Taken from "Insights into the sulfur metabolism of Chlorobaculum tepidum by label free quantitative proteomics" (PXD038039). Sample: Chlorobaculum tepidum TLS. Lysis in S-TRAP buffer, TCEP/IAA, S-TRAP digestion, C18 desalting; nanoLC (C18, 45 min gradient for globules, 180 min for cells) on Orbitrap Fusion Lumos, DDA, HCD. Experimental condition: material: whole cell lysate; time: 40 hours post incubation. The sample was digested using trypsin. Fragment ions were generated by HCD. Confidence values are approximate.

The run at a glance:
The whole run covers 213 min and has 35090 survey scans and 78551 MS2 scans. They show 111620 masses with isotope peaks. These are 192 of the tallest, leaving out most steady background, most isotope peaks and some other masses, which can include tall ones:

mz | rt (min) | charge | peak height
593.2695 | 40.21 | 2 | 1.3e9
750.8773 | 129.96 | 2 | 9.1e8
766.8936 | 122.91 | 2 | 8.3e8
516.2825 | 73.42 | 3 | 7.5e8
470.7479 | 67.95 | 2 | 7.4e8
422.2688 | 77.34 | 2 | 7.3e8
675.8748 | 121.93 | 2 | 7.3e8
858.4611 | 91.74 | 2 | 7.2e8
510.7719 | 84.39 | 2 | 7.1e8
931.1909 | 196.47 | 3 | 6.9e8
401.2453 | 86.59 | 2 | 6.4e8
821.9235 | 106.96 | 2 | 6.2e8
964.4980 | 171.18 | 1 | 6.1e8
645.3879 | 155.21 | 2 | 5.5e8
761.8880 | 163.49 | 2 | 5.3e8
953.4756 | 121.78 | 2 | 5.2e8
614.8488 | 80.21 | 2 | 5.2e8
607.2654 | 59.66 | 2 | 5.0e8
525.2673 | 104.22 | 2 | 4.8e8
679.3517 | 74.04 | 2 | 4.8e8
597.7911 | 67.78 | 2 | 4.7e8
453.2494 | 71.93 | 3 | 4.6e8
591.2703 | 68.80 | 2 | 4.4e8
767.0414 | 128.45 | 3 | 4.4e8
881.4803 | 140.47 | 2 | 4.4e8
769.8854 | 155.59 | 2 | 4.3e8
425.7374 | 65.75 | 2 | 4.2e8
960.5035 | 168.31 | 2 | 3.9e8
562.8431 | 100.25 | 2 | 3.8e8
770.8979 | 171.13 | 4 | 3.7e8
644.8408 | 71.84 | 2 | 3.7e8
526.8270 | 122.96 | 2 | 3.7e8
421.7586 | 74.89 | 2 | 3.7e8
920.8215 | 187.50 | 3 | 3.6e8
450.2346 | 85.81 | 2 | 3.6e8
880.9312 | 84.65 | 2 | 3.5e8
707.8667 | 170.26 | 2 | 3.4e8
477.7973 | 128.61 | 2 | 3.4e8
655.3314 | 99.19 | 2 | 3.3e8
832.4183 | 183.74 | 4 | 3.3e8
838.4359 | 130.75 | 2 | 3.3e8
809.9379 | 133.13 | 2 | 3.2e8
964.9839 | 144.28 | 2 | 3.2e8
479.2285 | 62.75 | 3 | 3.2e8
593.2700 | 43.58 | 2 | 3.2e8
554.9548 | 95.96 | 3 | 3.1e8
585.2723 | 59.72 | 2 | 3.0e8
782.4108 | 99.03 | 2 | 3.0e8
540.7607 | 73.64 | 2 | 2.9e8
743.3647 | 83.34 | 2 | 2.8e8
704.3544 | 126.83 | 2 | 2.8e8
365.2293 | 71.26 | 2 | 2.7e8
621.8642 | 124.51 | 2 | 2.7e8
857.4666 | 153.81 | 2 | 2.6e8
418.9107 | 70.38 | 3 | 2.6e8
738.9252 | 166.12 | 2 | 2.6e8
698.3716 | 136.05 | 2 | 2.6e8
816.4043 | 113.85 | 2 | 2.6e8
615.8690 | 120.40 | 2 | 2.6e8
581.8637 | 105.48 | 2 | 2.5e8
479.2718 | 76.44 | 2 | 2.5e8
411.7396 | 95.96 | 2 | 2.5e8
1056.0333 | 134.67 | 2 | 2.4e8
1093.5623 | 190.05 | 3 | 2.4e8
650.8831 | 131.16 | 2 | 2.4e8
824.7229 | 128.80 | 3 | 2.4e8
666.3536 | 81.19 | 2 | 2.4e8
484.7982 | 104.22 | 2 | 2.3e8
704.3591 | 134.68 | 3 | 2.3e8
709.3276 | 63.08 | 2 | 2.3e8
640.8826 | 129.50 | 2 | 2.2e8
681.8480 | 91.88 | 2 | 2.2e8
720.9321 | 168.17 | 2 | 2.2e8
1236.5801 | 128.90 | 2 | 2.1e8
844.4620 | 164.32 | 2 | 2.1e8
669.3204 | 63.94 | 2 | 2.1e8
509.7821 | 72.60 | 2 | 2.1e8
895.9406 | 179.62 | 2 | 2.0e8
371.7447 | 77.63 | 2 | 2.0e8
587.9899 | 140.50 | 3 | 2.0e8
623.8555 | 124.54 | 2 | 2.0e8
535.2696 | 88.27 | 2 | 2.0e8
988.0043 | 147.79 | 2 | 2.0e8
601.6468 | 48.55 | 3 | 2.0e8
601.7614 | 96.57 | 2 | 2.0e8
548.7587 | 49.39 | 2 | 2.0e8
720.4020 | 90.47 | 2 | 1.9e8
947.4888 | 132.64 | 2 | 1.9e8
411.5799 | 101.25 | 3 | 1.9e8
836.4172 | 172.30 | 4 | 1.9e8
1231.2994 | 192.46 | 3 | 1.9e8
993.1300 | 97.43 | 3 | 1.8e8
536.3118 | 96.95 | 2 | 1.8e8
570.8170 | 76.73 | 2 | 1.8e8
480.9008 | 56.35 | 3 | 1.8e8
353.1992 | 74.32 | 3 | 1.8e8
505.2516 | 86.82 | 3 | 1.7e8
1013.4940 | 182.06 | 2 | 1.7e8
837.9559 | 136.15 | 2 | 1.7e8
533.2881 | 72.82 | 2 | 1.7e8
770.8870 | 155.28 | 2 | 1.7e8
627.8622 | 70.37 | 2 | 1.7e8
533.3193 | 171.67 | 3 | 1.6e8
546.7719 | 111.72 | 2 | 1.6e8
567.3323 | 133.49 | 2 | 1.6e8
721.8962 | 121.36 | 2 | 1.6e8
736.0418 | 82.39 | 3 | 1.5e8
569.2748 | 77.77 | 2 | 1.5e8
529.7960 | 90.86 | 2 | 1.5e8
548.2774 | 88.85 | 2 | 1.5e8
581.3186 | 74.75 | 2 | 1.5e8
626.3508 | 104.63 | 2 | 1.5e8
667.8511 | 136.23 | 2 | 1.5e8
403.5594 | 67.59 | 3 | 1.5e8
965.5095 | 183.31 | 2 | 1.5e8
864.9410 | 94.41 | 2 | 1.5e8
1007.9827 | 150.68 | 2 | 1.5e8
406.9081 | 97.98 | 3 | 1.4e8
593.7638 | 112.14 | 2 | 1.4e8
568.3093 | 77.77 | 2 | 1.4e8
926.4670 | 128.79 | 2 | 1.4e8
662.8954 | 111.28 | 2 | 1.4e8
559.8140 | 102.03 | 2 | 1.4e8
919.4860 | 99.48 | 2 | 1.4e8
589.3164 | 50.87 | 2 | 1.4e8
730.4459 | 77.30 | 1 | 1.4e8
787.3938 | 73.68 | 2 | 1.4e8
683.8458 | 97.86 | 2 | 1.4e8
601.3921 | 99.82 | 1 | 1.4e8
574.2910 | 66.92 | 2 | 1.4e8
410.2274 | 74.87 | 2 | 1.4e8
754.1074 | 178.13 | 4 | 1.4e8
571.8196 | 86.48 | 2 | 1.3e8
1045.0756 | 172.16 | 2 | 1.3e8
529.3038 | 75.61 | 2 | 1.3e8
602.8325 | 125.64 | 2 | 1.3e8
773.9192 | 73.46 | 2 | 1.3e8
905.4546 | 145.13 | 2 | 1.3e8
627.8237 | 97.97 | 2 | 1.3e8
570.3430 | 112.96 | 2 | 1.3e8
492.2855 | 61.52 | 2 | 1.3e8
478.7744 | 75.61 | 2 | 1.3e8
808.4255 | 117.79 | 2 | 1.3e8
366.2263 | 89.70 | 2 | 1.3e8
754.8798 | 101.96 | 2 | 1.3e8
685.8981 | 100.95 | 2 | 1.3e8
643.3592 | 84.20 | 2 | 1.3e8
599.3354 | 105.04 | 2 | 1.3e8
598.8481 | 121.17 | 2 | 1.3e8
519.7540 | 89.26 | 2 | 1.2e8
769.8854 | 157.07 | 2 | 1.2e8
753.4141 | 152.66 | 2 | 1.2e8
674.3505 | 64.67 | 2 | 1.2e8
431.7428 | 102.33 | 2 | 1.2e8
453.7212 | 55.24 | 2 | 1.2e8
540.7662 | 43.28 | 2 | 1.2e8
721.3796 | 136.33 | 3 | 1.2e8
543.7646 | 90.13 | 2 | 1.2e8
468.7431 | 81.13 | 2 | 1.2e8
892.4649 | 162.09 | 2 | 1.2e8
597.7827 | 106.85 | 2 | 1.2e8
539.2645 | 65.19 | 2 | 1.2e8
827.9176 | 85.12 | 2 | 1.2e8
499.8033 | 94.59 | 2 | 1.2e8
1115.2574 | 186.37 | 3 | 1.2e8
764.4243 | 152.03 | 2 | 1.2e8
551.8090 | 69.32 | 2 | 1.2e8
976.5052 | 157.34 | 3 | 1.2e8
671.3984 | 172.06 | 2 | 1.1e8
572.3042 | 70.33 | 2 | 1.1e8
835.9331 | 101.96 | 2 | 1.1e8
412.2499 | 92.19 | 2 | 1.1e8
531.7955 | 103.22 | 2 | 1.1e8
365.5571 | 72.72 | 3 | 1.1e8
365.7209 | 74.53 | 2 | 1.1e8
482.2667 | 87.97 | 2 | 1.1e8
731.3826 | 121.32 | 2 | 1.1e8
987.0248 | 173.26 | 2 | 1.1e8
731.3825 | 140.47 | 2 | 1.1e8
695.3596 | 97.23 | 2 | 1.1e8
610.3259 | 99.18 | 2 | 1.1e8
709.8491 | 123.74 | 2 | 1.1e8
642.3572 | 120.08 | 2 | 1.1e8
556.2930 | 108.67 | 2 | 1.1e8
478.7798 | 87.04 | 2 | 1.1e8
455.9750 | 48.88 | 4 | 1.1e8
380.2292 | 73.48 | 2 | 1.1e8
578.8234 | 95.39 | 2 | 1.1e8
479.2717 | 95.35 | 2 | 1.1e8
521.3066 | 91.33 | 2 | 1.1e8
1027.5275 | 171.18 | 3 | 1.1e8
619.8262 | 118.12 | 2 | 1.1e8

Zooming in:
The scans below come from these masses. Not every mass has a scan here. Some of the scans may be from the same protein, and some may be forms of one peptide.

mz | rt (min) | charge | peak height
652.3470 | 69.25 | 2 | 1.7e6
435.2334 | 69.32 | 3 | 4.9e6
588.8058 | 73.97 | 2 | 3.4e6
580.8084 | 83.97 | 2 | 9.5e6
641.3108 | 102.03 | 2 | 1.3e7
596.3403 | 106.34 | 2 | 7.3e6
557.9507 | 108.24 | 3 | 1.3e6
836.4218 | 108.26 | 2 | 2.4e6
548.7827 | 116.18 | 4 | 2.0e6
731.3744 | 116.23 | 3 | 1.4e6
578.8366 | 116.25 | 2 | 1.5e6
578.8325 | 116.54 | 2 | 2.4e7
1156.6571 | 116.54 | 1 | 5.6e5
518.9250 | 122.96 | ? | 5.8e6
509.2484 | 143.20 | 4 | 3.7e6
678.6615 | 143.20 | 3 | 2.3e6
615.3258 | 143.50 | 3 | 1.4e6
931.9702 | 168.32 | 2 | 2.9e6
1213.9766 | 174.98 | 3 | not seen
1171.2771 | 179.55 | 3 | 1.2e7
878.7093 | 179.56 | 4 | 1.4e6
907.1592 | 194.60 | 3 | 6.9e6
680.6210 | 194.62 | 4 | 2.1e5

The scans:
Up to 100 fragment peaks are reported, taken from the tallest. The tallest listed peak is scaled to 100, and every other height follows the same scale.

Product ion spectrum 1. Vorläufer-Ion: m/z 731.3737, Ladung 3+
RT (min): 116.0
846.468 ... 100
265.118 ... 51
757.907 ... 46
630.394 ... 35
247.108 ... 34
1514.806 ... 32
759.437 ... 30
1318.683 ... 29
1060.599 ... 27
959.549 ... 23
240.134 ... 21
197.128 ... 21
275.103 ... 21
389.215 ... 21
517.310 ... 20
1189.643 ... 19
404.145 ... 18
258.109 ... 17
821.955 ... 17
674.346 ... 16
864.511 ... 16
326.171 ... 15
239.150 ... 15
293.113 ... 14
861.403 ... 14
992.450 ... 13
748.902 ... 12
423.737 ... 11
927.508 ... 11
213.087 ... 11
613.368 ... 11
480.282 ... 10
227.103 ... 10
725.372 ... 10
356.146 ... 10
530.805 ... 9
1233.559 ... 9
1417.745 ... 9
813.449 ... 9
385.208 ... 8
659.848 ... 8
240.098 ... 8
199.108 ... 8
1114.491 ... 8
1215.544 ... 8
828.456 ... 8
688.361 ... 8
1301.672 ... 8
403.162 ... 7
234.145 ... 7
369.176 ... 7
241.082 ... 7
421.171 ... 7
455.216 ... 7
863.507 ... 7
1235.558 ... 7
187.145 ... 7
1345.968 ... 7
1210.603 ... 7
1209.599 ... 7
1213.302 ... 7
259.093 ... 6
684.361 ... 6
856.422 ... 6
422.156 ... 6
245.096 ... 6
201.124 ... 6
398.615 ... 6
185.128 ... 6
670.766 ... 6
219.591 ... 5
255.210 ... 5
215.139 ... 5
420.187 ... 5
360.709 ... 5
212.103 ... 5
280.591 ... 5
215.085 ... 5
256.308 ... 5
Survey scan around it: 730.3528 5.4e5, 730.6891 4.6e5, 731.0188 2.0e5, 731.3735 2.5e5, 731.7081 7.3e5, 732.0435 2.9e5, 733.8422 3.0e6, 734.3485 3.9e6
Proposed peptides:
* EYEQKPVEETLSELKVDR - 99%
Explained peaks: 187.145: internal TL-28, 197.128: internal PV, 201.124: internal LS, 215.139: internal TL, 240.098: internal EQ-18, 241.082: internal EE-18, 258.109: internal EQ, 259.093: internal EE, 265.118: a2, 275.103: b2-18, 293.113: b2, 326.171: internal PVE, 389.215: y3, 403.162: internal YEQ-18, 404.145: b3-18, 421.171: internal YEQ, 422.156: b3, 423.737: y7(2+), 455.216: internal PVEE, 480.282: y8(2+), 517.310: y4, 530.805: y9(2+), 613.368: y5-17, 630.394: y5, 659.848: y11(2+), 688.361: y17(3+), 725.372: parent-18(3+), 748.902: y13-18(2+), 757.907: y13(2+), 759.437: y6, 813.449: y14-17(2+), 821.955: y14(2+), 828.456: y7-18, 846.468: y7, 856.422: b7-18, 959.549: y8, 1060.599: y9, 1189.643: y10, 1215.544: b10-18, 1233.559: b10, 1318.683: y11, 1417.745: y12, 1514.806: y13

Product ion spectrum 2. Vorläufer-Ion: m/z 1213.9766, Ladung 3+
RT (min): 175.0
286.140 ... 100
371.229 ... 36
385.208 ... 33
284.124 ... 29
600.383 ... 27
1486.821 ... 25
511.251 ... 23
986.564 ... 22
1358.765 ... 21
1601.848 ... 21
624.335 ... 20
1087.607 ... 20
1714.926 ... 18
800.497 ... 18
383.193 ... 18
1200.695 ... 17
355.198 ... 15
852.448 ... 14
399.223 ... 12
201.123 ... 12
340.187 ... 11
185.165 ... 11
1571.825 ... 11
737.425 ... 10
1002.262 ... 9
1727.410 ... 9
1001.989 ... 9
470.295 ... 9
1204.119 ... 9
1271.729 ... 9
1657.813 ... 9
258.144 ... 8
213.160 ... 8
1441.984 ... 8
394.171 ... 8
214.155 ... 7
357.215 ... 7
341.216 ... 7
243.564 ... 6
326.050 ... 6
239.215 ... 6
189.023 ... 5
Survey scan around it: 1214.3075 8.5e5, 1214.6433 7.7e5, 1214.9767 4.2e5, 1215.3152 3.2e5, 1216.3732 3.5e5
Proposed peptides:
* IGDIVPADVQLLDGDYLQIDQSALTGESLPVTRK - 90%
Explained peaks: 185.165: internal IV-28, 201.123: internal SL, 213.160: internal IV, 258.144: a3, 284.124: internal PAD, 286.140: b3, 341.216: internal VQL, 371.229: a4, 383.193: internal VPAD, 385.208: internal GDIV, 399.223: b4, 511.251: internal PADVQ, 600.383: y5, 624.335: internal PADVQL, 800.497: y7, 986.564: y9, 1087.607: y10, 1200.695: y11, 1271.729: y12, 1358.765: y13, 1486.821: y14, 1571.825: y29(2+), 1601.848: y15, 1714.926: y16

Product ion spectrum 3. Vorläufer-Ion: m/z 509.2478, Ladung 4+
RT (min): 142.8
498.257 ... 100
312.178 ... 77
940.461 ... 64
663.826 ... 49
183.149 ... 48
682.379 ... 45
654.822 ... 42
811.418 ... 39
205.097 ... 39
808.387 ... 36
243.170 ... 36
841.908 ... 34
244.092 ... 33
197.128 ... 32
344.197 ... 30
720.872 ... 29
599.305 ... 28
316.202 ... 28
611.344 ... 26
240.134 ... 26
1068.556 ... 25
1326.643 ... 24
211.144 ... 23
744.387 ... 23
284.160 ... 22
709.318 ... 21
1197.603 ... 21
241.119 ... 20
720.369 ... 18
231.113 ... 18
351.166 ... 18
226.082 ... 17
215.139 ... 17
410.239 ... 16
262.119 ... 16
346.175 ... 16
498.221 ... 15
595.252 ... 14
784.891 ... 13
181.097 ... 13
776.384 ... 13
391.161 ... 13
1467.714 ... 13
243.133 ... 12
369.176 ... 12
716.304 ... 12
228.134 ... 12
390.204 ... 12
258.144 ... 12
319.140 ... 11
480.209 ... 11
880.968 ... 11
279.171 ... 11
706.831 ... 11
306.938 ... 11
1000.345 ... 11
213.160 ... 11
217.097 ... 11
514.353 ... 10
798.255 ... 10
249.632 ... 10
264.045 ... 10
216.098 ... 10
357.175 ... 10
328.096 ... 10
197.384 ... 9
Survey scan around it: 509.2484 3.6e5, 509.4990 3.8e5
Proposed peptides:
* FGFNEIEEKEEALWHR - 99%
Explained peaks: 205.097: b2, 215.139: internal EI-28, 216.098: internal NE-28, 226.082: internal NE-18, 228.134: y5(3+), 240.134: internal EK-18, 241.119: y3-17(2+), 243.133: internal EI, 244.092: internal NE, 249.632: y3(2+), 258.144: internal EK, 262.119: internal FN, 312.178: y2, 319.140: internal GFN, 357.175: internal NEI, 391.161: internal FNE, 498.257: y3, 595.252: b5, 599.305: y9(2+), 611.344: y4, 654.822: y10-18(2+), 663.826: y10(2+), 682.379: y5, 720.369: y11(2+), 720.872: y11(2+) iso1, 776.384: y12-17(2+), 784.891: y12(2+), 811.418: y6, 841.908: y13(2+), 940.461: y7, 1068.556: y8, 1197.603: y9, 1326.643: y10

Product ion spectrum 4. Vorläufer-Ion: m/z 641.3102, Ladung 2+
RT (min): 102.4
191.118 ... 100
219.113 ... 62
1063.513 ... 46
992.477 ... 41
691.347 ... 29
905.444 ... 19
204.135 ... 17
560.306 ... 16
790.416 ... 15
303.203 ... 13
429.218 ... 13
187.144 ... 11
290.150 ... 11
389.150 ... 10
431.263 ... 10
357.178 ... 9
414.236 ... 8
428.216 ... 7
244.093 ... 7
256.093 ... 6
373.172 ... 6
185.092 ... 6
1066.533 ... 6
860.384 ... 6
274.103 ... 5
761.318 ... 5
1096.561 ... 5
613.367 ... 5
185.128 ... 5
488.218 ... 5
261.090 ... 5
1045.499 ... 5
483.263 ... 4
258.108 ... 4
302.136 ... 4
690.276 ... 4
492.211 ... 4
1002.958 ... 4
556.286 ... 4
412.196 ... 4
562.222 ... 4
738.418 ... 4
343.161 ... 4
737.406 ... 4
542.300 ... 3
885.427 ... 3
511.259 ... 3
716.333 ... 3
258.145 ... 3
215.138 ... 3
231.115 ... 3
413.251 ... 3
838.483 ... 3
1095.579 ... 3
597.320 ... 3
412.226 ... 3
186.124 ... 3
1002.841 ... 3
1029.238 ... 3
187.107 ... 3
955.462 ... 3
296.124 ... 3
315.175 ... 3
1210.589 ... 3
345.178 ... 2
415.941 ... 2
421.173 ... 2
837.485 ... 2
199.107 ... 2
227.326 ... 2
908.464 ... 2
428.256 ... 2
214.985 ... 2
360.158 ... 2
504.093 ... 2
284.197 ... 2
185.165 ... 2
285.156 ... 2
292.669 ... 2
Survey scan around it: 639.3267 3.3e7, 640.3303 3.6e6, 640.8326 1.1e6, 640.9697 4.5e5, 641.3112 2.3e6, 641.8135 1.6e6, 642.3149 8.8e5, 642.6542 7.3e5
Proposed peptides:
* AFASDVMEQVGK - 99%
Explained peaks: 186.124: y2-18, 187.107: y2-17, 191.118: a2, 204.135: y2, 219.113: b2, 231.115: internal VM, 256.093: internal ASD-18, 258.108: internal EQ, 261.090: internal ME, 274.103: internal ASD, 285.156: internal QVG, 290.150: b3, 302.136: internal SDV, 303.203: y3, 357.178: internal EQV, 360.158: internal VME, 373.172: internal ASDV, 389.150: internal MEQ, 413.251: y4-18, 414.236: y4-17, 421.173: internal FASD, 431.263: y4, 488.218: internal VMEQ, 492.211: b5, 542.300: y5-18, 560.306: y5, 691.347: y6, 790.416: y7, 905.444: y8, 992.477: y9, 1045.499: y10-18, 1063.513: y10, 1210.589: y11

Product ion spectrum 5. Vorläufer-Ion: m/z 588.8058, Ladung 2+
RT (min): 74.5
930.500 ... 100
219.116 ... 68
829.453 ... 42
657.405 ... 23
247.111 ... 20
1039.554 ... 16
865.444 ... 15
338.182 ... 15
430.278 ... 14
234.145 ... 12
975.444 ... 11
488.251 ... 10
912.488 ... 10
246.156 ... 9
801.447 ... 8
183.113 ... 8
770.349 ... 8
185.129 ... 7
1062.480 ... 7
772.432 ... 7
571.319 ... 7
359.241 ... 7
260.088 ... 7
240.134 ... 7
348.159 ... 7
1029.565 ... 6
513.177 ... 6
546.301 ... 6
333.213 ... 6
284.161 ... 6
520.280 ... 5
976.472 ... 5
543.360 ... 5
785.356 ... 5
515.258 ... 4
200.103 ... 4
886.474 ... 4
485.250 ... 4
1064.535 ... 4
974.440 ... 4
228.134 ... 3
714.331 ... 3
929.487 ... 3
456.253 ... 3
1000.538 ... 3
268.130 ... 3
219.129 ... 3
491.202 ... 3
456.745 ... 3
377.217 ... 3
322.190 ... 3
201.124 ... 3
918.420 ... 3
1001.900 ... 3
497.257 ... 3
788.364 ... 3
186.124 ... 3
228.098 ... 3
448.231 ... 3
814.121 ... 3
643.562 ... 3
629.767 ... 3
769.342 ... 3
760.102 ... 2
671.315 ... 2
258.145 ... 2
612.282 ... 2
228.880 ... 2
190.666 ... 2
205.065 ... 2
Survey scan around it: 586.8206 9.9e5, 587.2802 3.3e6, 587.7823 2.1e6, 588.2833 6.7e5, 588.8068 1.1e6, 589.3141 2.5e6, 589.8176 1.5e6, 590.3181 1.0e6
Proposed peptides:
* M[Oxidation]VTGDNLAIAR - 99%
Explained peaks: 183.113: b2-64, 185.129: internal LA, 201.124: internal VT, 219.116: a2, 228.134: internal NL, 240.134: internal VTG-18, 246.156: y2, 247.111: b2, 258.145: internal VTG, 284.161: b3-64, 348.159: b3, 359.241: y3, 430.278: y4, 456.745: y9-18(2+), 543.360: y5, 657.405: y6, 772.432: y7, 829.453: y8, 912.488: y9-18, 930.500: y9, 1029.565: y10
Probable second peptide in the scan: SGDMNADYFR, charge 2, m/z 588.24; its peaks: 260.088: b3, 322.190: y2, 485.250: y3, 671.315: y5, 785.356: y6

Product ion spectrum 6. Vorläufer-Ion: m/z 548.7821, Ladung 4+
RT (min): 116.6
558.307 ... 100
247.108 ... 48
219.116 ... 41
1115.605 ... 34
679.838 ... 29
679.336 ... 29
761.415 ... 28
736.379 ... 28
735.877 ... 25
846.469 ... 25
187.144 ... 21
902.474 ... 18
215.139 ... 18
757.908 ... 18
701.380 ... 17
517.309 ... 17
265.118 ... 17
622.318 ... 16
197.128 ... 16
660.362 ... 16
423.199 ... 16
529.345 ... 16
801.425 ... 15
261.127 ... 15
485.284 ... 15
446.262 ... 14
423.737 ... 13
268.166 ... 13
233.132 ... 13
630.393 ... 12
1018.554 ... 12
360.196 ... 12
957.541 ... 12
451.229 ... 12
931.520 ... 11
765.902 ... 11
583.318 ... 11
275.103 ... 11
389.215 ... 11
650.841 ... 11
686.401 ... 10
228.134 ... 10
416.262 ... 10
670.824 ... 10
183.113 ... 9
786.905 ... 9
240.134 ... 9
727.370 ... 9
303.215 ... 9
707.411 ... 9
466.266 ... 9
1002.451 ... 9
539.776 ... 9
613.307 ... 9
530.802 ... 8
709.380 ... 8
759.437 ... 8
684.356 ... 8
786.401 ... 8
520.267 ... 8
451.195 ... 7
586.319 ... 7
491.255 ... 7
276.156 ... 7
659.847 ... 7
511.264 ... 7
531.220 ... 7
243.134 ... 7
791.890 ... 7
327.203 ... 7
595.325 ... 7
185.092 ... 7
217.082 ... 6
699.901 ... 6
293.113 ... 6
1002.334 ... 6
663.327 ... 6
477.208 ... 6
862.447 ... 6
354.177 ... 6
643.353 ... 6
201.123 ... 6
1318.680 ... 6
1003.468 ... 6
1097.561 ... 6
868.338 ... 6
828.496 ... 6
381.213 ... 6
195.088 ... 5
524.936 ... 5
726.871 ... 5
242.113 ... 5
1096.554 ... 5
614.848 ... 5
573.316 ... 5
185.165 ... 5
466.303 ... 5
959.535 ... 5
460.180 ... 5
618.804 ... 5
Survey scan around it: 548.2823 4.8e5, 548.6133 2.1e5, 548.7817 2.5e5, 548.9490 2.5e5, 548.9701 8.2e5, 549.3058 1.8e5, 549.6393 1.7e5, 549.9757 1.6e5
Same neutral mass as scan 1, in a different charge state. Shared peaks include that scan's y5, y6, y7, y7(2+), y9(2+), y11, y11(2+) and y13(2+).
Proposed peptides:
* EYEQKPVEETLSELKVDR - 99%
Explained peaks: 265.118: a2, 275.103: b2-18, 293.113: b2, 389.215: y3, 423.737: y7(2+), 517.309: y4, 530.802: y9(2+), 586.319: y10-18(2+), 595.325: y10(2+), 630.393: y5, 650.841: y11-18(2+), 659.847: y11(2+), 709.380: y12(2+), 757.908: y13(2+), 759.437: y6, 846.469: y7, 1003.468: b8, 1096.554: parent(2+), 1318.680: y11
Probable second peptide in the scan: M[Oxidation]VIGIPSGITEVEKR, charge 3, m/z 548.97; its peaks: 303.215: y2, 360.196: b3, 761.415: y6, 931.520: y8, 1018.554: y9, 1115.605: y10

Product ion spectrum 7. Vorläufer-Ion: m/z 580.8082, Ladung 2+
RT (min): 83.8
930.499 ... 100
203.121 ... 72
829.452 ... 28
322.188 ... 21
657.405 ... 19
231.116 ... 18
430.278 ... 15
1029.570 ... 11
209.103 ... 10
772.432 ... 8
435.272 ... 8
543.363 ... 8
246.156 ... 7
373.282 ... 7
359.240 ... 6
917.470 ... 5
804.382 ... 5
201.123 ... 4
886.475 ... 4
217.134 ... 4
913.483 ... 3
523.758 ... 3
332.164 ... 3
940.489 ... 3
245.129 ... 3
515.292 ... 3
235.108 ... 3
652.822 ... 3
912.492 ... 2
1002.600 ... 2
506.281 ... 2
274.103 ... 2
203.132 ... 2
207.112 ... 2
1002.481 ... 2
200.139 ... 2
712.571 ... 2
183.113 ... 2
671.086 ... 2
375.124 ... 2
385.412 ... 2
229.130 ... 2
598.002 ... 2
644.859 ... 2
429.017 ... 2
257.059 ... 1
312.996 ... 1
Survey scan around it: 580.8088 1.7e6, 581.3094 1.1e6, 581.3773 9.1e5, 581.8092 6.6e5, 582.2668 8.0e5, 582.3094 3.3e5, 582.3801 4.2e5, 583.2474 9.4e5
Relative to scan 5, this peptide measures about 16.00 Da lighter. Shared peaks include scan 5's y3, y4, y5, y6, y7, y8, y9 and y10. Moved by the same mass: scan 5's b2 to 231.116, b3 to 332.164.
Proposed peptides:
* MVTGDNLAIAR - 99%
Explained peaks: 183.113: internal VT-18, 201.123: internal VT, 203.121: a2, 229.130: y2-17, 231.116: b2, 246.156: y2, 274.103: internal TGD, 332.164: b3, 359.240: y3, 430.278: y4, 506.281: y10-18(2+), 515.292: y10(2+), 543.363: y5, 657.405: y6, 772.432: y7, 829.452: y8, 912.492: y9-18, 913.483: y9-17, 930.499: y9, 1029.570: y10

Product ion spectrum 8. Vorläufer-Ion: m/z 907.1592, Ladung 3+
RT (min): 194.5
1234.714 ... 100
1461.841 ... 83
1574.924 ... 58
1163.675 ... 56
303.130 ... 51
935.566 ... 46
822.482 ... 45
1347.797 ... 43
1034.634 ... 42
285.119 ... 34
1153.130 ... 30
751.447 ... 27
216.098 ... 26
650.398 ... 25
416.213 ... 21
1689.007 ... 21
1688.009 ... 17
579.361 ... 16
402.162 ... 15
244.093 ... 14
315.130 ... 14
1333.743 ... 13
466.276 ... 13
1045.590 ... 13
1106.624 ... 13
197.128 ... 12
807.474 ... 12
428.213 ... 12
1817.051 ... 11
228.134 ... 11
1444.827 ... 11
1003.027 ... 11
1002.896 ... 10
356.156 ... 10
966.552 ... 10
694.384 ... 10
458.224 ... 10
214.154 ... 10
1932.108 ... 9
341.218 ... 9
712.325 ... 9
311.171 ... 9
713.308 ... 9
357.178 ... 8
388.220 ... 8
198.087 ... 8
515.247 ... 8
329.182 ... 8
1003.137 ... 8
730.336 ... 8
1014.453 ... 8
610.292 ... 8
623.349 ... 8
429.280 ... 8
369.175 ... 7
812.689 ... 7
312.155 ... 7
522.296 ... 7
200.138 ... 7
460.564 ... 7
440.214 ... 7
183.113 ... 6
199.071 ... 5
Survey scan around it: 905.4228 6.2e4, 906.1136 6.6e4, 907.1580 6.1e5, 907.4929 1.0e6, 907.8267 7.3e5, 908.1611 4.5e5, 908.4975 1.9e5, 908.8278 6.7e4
Proposed peptides:
* SSQLSGASANELLNLAEVLATAIYRK - 98%
Explained peaks: 198.087: internal SQ-18, 200.138: internal LN-28, 216.098: internal SQ, 228.134: internal LN, 244.093: internal NE, 285.119: b3-18, 303.130: b3, 311.171: internal SQL-18, 315.130: internal ANE, 329.182: internal SQL, 341.218: internal LLN, 357.178: internal NEL, 388.220: a4, 402.162: internal SANE, 416.213: b4, 428.213: internal ANEL, 466.276: y3, 579.361: y4, 650.398: y5, 751.447: y6, 822.482: y7, 935.566: y8, 1014.453: b11-18, 1034.634: y9, 1163.675: y10, 1234.714: y11, 1347.797: y12, 1444.827: y13-17, 1461.841: y13, 1574.924: y14, 1688.009: y15, 1689.007: y15 iso1, 1817.051: y16

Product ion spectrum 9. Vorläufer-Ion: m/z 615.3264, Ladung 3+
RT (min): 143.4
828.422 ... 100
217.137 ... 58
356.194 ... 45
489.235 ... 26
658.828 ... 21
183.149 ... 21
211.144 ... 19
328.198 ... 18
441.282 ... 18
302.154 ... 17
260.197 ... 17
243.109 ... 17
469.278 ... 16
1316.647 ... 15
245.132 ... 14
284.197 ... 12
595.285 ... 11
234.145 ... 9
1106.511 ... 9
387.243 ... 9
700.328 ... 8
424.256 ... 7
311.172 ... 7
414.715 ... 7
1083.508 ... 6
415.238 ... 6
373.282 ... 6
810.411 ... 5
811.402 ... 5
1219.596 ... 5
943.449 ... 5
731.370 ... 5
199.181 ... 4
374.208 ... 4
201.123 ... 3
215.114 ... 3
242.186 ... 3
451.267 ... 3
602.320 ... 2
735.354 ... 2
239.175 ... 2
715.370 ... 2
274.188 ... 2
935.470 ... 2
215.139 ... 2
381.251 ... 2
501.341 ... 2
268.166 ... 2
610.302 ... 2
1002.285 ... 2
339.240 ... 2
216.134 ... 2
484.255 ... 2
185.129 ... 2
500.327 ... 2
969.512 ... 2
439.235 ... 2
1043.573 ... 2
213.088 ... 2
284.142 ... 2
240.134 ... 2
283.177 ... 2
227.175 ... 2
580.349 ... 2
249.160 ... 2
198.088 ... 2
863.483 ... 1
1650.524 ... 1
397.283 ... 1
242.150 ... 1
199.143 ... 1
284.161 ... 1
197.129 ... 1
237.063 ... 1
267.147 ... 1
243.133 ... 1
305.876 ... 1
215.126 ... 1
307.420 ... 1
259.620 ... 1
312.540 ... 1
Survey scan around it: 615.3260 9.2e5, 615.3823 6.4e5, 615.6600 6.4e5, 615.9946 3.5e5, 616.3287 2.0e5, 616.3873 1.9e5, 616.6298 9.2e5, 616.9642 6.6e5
Proposed peptides:
* MIGLIPLYDPPREDSK - 99%
Explained peaks: 183.149: internal IP-28, 199.181: internal LI-28, 211.144: internal IP, 213.088: internal DP, 216.134: y2-18, 217.137: a2, 227.175: internal LI, 234.145: y2, 245.132: b2, 284.142: b3-18, 284.197: internal IGL, 302.154: b3, 374.208: internal PLY, 381.251: internal GLIP, 387.243: a4, 397.283: internal IGLI, 414.715: y7(2+), 415.238: b4, 489.235: internal PLYD, 595.285: internal PPRED, 610.302: y10(2+), 658.828: y11(2+), 715.370: y12(2+), 731.370: y6, 810.411: y7-18, 811.402: y7-17, 828.422: y7, 943.449: y8, 1106.511: y9, 1219.596: y10, 1316.647: y11

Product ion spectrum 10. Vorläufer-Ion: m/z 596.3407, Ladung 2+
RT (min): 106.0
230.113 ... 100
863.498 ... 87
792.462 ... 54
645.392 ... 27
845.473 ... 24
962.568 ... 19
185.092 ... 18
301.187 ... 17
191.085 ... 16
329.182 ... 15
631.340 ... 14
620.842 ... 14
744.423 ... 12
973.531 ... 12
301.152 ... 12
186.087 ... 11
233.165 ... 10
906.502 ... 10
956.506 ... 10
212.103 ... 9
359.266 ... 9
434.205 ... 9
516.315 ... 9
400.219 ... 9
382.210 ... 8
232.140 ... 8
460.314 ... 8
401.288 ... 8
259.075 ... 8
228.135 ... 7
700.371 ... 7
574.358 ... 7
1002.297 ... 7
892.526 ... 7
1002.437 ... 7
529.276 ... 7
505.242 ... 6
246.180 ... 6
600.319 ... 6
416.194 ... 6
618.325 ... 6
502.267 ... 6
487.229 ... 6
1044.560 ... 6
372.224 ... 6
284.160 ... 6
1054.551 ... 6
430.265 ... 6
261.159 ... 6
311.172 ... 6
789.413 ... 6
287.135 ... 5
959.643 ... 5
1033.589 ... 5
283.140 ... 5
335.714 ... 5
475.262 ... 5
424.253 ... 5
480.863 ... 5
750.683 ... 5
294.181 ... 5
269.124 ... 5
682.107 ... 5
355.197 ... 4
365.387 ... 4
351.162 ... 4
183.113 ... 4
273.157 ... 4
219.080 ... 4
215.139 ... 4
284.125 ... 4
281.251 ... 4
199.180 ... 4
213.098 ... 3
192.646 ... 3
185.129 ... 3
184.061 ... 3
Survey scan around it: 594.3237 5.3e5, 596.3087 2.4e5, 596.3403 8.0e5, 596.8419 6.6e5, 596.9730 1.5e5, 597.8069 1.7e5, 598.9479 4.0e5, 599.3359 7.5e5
Proposed peptides:
* TGAVAFANTIVK - 99%
Explained peaks: 186.087: internal AN, 212.103: b3-18, 215.139: internal TI, 228.135: internal GAV, 230.113: b3, 246.180: y2, 269.124: internal ANT-18, 287.135: internal ANT, 301.187: a4, 311.172: b4-18, 329.182: b4, 359.266: y3, 372.224: a5, 382.210: b5-18, 400.219: b5, 434.205: internal FANT, 460.314: y4, 529.276: b6-18, 574.358: y5, 600.319: b7-18, 618.325: b7, 645.392: y6, 792.462: y7, 863.498: y8, 962.568: y9

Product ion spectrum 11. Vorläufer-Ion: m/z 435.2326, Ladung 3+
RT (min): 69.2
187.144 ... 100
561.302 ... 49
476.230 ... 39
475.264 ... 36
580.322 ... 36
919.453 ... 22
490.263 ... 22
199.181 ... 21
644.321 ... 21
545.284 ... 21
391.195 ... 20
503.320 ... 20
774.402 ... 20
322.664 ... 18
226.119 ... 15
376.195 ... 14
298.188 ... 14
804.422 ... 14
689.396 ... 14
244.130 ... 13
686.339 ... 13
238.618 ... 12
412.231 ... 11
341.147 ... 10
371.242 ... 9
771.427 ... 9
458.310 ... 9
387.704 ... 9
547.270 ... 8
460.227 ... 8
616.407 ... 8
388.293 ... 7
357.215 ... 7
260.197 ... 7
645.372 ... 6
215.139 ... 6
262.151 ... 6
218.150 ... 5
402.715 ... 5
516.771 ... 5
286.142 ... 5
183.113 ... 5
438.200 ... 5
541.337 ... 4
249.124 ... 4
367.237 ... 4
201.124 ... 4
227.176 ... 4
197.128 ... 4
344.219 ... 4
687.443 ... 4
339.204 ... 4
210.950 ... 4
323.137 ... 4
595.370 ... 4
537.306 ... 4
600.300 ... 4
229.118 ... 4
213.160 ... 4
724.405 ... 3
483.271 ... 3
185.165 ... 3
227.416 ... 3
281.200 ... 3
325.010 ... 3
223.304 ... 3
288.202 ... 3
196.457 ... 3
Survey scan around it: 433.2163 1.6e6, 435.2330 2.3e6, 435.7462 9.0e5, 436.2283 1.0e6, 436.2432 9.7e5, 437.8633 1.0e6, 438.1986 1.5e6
Proposed peptides:
* TLGLDDKAVSER - 99%
Explained peaks: 187.144: a2, 197.128: b2-18, 215.139: b2, 286.142: internal GLD, 367.237: b4-18, 391.195: y3, 402.715: y7(2+), 460.227: y8(2+), 490.263: y4, 516.771: y9(2+), 545.284: y10(2+), 561.302: y5, 689.396: y6, 804.422: y7, 919.453: y8

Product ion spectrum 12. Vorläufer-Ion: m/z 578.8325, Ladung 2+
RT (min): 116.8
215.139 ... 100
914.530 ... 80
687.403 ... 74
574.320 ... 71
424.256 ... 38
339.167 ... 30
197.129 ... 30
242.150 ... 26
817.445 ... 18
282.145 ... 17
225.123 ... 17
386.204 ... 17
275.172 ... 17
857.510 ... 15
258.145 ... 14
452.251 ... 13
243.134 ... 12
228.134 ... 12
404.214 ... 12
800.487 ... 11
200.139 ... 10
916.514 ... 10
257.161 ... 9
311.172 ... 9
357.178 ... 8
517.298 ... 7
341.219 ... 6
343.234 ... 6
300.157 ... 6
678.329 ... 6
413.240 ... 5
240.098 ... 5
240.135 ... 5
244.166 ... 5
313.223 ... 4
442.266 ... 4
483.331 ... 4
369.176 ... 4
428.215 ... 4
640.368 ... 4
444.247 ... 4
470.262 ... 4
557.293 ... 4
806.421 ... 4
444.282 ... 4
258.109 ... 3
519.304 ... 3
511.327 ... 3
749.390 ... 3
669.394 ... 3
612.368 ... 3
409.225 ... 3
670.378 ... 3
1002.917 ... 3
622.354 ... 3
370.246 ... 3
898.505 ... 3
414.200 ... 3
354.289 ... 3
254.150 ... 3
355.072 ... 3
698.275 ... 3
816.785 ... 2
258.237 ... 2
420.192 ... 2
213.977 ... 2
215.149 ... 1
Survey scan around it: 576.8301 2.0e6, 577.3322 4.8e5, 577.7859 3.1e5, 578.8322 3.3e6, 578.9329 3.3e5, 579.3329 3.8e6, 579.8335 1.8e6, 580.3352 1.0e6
Proposed peptides:
* EIGGILGLEQK - 99%
Explained peaks: 215.139: a2, 225.123: b2-18, 228.134: internal IGG, 240.098: internal EQ-18, 243.134: b2, 257.161: y2-18, 258.109: internal EQ, 258.145: y2-17, 275.172: y2, 282.145: b3-18, 300.157: b3, 339.167: b4-18, 357.178: b4, 386.204: y3-18, 404.214: y3, 413.240: internal LGLE, 428.215: internal GLEQ, 442.266: a5, 452.251: b5-18, 470.262: b5, 517.298: y4, 557.293: y5-17, 574.320: y5, 612.368: a7, 622.354: b7-18, 640.368: b7, 669.394: y6-18, 670.378: y6-17, 687.403: y6, 800.487: y7, 857.510: y8, 914.530: y9
Probable second peptide in the scan: LQVPFETPVK, charge 2, m/z 579.33; its peaks: 242.150: b2, 341.219: b3, 343.234: y3, 444.282: y4, 817.445: y7, 916.514: y8

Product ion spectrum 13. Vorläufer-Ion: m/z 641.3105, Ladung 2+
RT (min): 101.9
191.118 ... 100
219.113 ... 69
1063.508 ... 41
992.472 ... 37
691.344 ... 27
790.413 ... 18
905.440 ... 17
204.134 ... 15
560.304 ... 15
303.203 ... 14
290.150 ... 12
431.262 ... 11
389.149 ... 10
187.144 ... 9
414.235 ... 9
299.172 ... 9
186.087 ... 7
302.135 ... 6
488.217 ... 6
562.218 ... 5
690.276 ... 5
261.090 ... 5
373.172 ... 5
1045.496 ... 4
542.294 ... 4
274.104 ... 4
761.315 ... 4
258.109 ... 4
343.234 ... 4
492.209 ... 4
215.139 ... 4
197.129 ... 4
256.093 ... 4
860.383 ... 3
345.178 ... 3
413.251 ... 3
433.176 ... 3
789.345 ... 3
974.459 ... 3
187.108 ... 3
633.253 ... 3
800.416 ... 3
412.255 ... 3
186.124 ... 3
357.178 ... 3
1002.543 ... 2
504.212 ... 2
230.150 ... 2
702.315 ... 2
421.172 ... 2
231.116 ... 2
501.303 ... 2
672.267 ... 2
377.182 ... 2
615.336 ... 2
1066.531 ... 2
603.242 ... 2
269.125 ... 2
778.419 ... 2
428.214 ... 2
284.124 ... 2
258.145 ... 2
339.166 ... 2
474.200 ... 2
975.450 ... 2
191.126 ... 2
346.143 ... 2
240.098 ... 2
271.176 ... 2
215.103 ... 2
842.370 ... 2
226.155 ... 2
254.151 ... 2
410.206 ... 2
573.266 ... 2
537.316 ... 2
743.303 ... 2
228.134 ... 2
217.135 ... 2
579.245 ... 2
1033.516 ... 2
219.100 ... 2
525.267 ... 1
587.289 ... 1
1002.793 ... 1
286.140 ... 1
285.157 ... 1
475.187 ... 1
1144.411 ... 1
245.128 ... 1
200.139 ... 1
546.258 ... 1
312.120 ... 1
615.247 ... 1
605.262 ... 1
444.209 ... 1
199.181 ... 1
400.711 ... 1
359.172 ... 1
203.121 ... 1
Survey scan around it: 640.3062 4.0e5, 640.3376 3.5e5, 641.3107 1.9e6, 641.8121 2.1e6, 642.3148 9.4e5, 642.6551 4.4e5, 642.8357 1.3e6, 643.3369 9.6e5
Same precursor as scan 4. Recurring here: that scan's y3, y4, y5, y6, y7, y8, y9 and y10.
Proposed peptides:
* AFASDVMEQVGK - 99%
Explained peaks: 186.124: y2-18, 187.108: y2-17, 191.118: a2, 200.139: internal QV-28, 203.121: internal VM-28, 204.134: y2, 215.103: internal DV, 219.113: b2, 228.134: internal QV, 231.116: internal VM, 240.098: internal EQ-18, 256.093: internal ASD-18, 258.109: internal EQ, 261.090: internal ME, 274.104: internal ASD, 284.124: internal SDV-18, 285.157: internal QVG, 290.150: b3, 302.135: internal SDV, 303.203: y3, 339.166: internal EQV-18, 346.143: internal DVM, 357.178: internal EQV, 359.172: b4-18, 373.172: internal ASDV, 377.182: b4, 389.149: internal MEQ, 413.251: y4-18, 414.235: y4-17, 421.172: internal FASD, 431.262: y4, 433.176: internal SDVM, 474.200: b5-18, 475.187: internal DVME, 488.217: internal VMEQ, 492.209: b5, 542.294: y5-18, 560.304: y5, 573.266: b6-18, 691.344: y6, 790.413: y7, 905.440: y8, 974.459: y9-18, 975.450: y9-17, 992.472: y9, 1045.496: y10-18, 1063.508: y10

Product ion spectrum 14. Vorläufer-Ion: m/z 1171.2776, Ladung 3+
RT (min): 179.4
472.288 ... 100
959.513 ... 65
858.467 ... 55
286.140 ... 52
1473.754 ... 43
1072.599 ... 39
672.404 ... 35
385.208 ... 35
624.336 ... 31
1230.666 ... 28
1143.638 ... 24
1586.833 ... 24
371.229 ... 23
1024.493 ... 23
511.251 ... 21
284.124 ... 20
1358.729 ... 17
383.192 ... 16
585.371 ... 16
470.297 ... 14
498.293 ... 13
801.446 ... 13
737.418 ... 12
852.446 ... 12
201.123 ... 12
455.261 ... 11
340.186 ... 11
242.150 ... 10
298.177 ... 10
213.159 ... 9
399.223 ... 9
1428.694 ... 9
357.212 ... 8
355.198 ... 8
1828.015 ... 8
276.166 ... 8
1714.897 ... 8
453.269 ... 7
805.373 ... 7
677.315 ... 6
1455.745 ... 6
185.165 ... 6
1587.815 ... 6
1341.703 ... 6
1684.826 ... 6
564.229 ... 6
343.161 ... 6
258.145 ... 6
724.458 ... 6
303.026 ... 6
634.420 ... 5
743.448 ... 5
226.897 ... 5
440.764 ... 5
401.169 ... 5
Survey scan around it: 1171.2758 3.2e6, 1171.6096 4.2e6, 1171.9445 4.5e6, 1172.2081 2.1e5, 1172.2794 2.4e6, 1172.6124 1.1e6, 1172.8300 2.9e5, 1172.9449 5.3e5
Relative to scan 2, the neutral mass is about 128.10 Da lighter. Recurring here: scan 2's b3 and b4. Shifted by that mass: that scan's y5 to 472.288 (y4 here), y7 to 672.404 (y6 here), y9 to 858.467 (y8 here), y10 to 959.513 (y9 here), y11 to 1072.599 (y10 here).
Proposed peptides:
* IGDIVPADVQLLDGDYLQIDQSALTGESLPVTR - 99%
Explained peaks: 185.165: internal IV-28, 201.123: internal SL, 213.159: internal IV, 242.150: internal QL, 258.145: a3, 276.166: y2, 284.124: internal PAD, 286.140: b3, 298.177: internal SLP, 343.161: internal DVQ, 371.229: a4, 383.192: internal VPAD, 385.208: internal GDIV, 399.223: b4, 401.169: internal LDGD, 455.261: y4-17, 470.297: a5, 472.288: y4, 498.293: b5, 511.251: internal PADVQ, 585.371: y5, 624.336: internal PADVQL, 672.404: y6, 801.446: y7, 858.467: y8, 959.513: y9, 1072.599: y10, 1143.638: y11, 1230.666: y12, 1341.703: y13-17, 1358.729: y13, 1455.745: y14-18, 1473.754: y14, 1586.833: y15, 1714.897: y16

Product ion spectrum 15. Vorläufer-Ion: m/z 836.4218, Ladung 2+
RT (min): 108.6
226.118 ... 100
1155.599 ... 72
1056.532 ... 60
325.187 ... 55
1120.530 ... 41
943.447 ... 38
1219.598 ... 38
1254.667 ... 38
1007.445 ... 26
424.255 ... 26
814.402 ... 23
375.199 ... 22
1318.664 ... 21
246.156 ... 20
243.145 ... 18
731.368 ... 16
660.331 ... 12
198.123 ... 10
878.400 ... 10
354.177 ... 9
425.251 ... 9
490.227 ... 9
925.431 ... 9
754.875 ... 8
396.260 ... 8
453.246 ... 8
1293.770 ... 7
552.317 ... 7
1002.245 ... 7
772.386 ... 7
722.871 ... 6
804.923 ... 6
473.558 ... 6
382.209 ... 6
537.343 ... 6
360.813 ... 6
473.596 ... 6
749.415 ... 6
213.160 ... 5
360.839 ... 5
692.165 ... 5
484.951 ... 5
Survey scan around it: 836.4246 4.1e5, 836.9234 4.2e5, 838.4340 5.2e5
Proposed peptides:
* GAPQVVIEM[Oxidation]AGLDEAR - 99%
Explained peaks: 198.123: a3, 213.160: internal VI, 226.118: b3, 246.156: y2, 325.187: internal PQV, 354.177: b4, 375.199: y3, 424.255: internal PQVV, 425.251: a5, 453.246: b5, 490.227: y4, 537.343: internal PQVVI, 552.317: b6, 660.331: y6, 731.368: y7, 772.386: y14(2+), 814.402: y8-64, 878.400: y8, 943.447: y9-64, 1007.445: y9, 1056.532: y10-64, 1120.530: y10, 1155.599: y11-64, 1219.598: y11, 1254.667: y12-64, 1318.664: y12

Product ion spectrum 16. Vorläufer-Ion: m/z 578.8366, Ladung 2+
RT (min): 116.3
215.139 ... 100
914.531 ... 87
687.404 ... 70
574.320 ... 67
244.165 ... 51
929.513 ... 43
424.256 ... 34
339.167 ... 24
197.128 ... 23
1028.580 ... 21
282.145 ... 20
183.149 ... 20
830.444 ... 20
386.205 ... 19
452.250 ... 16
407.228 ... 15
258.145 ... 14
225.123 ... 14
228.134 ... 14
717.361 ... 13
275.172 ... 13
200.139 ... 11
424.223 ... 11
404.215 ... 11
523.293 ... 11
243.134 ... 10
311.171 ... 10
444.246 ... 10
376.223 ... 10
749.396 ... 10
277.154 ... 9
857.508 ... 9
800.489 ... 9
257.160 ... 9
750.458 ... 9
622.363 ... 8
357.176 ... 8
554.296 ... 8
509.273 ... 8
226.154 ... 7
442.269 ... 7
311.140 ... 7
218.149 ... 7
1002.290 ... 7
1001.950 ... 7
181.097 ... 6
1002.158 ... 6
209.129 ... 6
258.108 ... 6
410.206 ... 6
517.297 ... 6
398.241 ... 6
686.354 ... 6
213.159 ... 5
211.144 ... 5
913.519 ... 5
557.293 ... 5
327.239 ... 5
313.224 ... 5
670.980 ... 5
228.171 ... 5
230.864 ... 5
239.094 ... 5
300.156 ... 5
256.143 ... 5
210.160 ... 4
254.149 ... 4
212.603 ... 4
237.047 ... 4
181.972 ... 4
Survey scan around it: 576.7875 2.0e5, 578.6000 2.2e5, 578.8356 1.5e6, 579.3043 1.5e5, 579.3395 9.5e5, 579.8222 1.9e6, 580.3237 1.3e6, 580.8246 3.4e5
Same precursor as scan 12. Shared peaks include that scan's y2, y3, y4, y5, y6, y7, y8 and y9.
Proposed peptides:
* EIGGILGLEQK - 90%
Explained peaks: 215.139: a2, 225.123: b2-18, 228.134: internal IGG, 243.134: b2, 257.160: y2-18, 258.108: internal EQ, 258.145: y2-17, 275.172: y2, 282.145: b3-18, 300.156: b3, 339.167: b4-18, 357.176: b4, 386.205: y3-18, 404.215: y3, 452.250: b5-18, 517.297: y4, 557.293: y5-17, 574.320: y5, 687.404: y6, 800.489: y7, 857.508: y8, 914.531: y9

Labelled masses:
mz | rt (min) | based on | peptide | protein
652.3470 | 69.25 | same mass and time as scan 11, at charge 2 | TLGLDDKAVSER | Proton transporting ATPase, E1-E2 family (Q8KBU9)
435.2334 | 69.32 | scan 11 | TLGLDDKAVSER | Proton transporting ATPase, E1-E2 family (Q8KBU9)
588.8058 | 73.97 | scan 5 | M[Oxidation]VTGDNLAIAR | Proton transporting ATPase, E1-E2 family (Q8KBU9)
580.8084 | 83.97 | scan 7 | MVTGDNLAIAR | Proton transporting ATPase, E1-E2 family (Q8KBU9)
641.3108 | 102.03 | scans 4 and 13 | AFASDVMEQVGK | Proton transporting ATPase, E1-E2 family (Q8KBU9)
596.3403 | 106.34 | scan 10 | TGAVAFANTIVK | Proton transporting ATPase, E1-E2 family (Q8KBU9)
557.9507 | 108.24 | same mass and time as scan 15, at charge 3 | GAPQVVIEM[Oxidation]AGLDEAR | Proton transporting ATPase, E1-E2 family (Q8KBU9)
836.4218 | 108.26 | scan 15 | GAPQVVIEM[Oxidation]AGLDEAR | Proton transporting ATPase, E1-E2 family (Q8KBU9)
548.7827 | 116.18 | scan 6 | EYEQKPVEETLSELKVDR | Proton transporting ATPase, E1-E2 family (Q8KBU9)
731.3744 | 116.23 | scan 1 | EYEQKPVEETLSELKVDR | Proton transporting ATPase, E1-E2 family (Q8KBU9)
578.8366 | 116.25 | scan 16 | EIGGILGLEQK | Proton transporting ATPase, E1-E2 family (Q8KBU9)
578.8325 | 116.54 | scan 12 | EIGGILGLEQK | Proton transporting ATPase, E1-E2 family (Q8KBU9)
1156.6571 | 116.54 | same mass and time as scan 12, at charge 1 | EIGGILGLEQK | Proton transporting ATPase, E1-E2 family (Q8KBU9)
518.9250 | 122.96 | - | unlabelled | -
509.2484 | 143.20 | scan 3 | FGFNEIEEKEEALWHR | Proton transporting ATPase, E1-E2 family (Q8KBU9)
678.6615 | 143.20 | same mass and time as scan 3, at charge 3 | FGFNEIEEKEEALWHR | Proton transporting ATPase, E1-E2 family (Q8KBU9)
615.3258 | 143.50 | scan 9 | MIGLIPLYDPPREDSK | Proton transporting ATPase, E1-E2 family (Q8KBU9)
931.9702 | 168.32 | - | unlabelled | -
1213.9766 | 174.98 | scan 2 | IGDIVPADVQLLDGDYLQIDQSALTGESLPVTRK | Proton transporting ATPase, E1-E2 family (Q8KBU9)
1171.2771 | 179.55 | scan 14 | IGDIVPADVQLLDGDYLQIDQSALTGESLPVTR | Proton transporting ATPase, E1-E2 family (Q8KBU9)
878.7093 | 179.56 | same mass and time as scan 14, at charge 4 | IGDIVPADVQLLDGDYLQIDQSALTGESLPVTR | Proton transporting ATPase, E1-E2 family (Q8KBU9)
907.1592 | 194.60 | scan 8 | SSQLSGASANELLNLAEVLATAIYRK | Proton transporting ATPase, E1-E2 family (Q8KBU9)
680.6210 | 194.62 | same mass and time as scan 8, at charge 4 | SSQLSGASANELLNLAEVLATAIYRK | Proton transporting ATPase, E1-E2 family (Q8KBU9)

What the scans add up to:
- Scans 1, 2, 3, 4, 5, 6, 7, 8, 9, 10, 11, 12, 13, 14, 15 and 16: 12 peptides of Proton transporting ATPase, E1-E2 family (CT1683, Q8KBU9). These scans cover residues 10-39, 43-58, 149-194, 414-429, 461-476, 491-512, 516-541 and 553-564 of its 869 residues.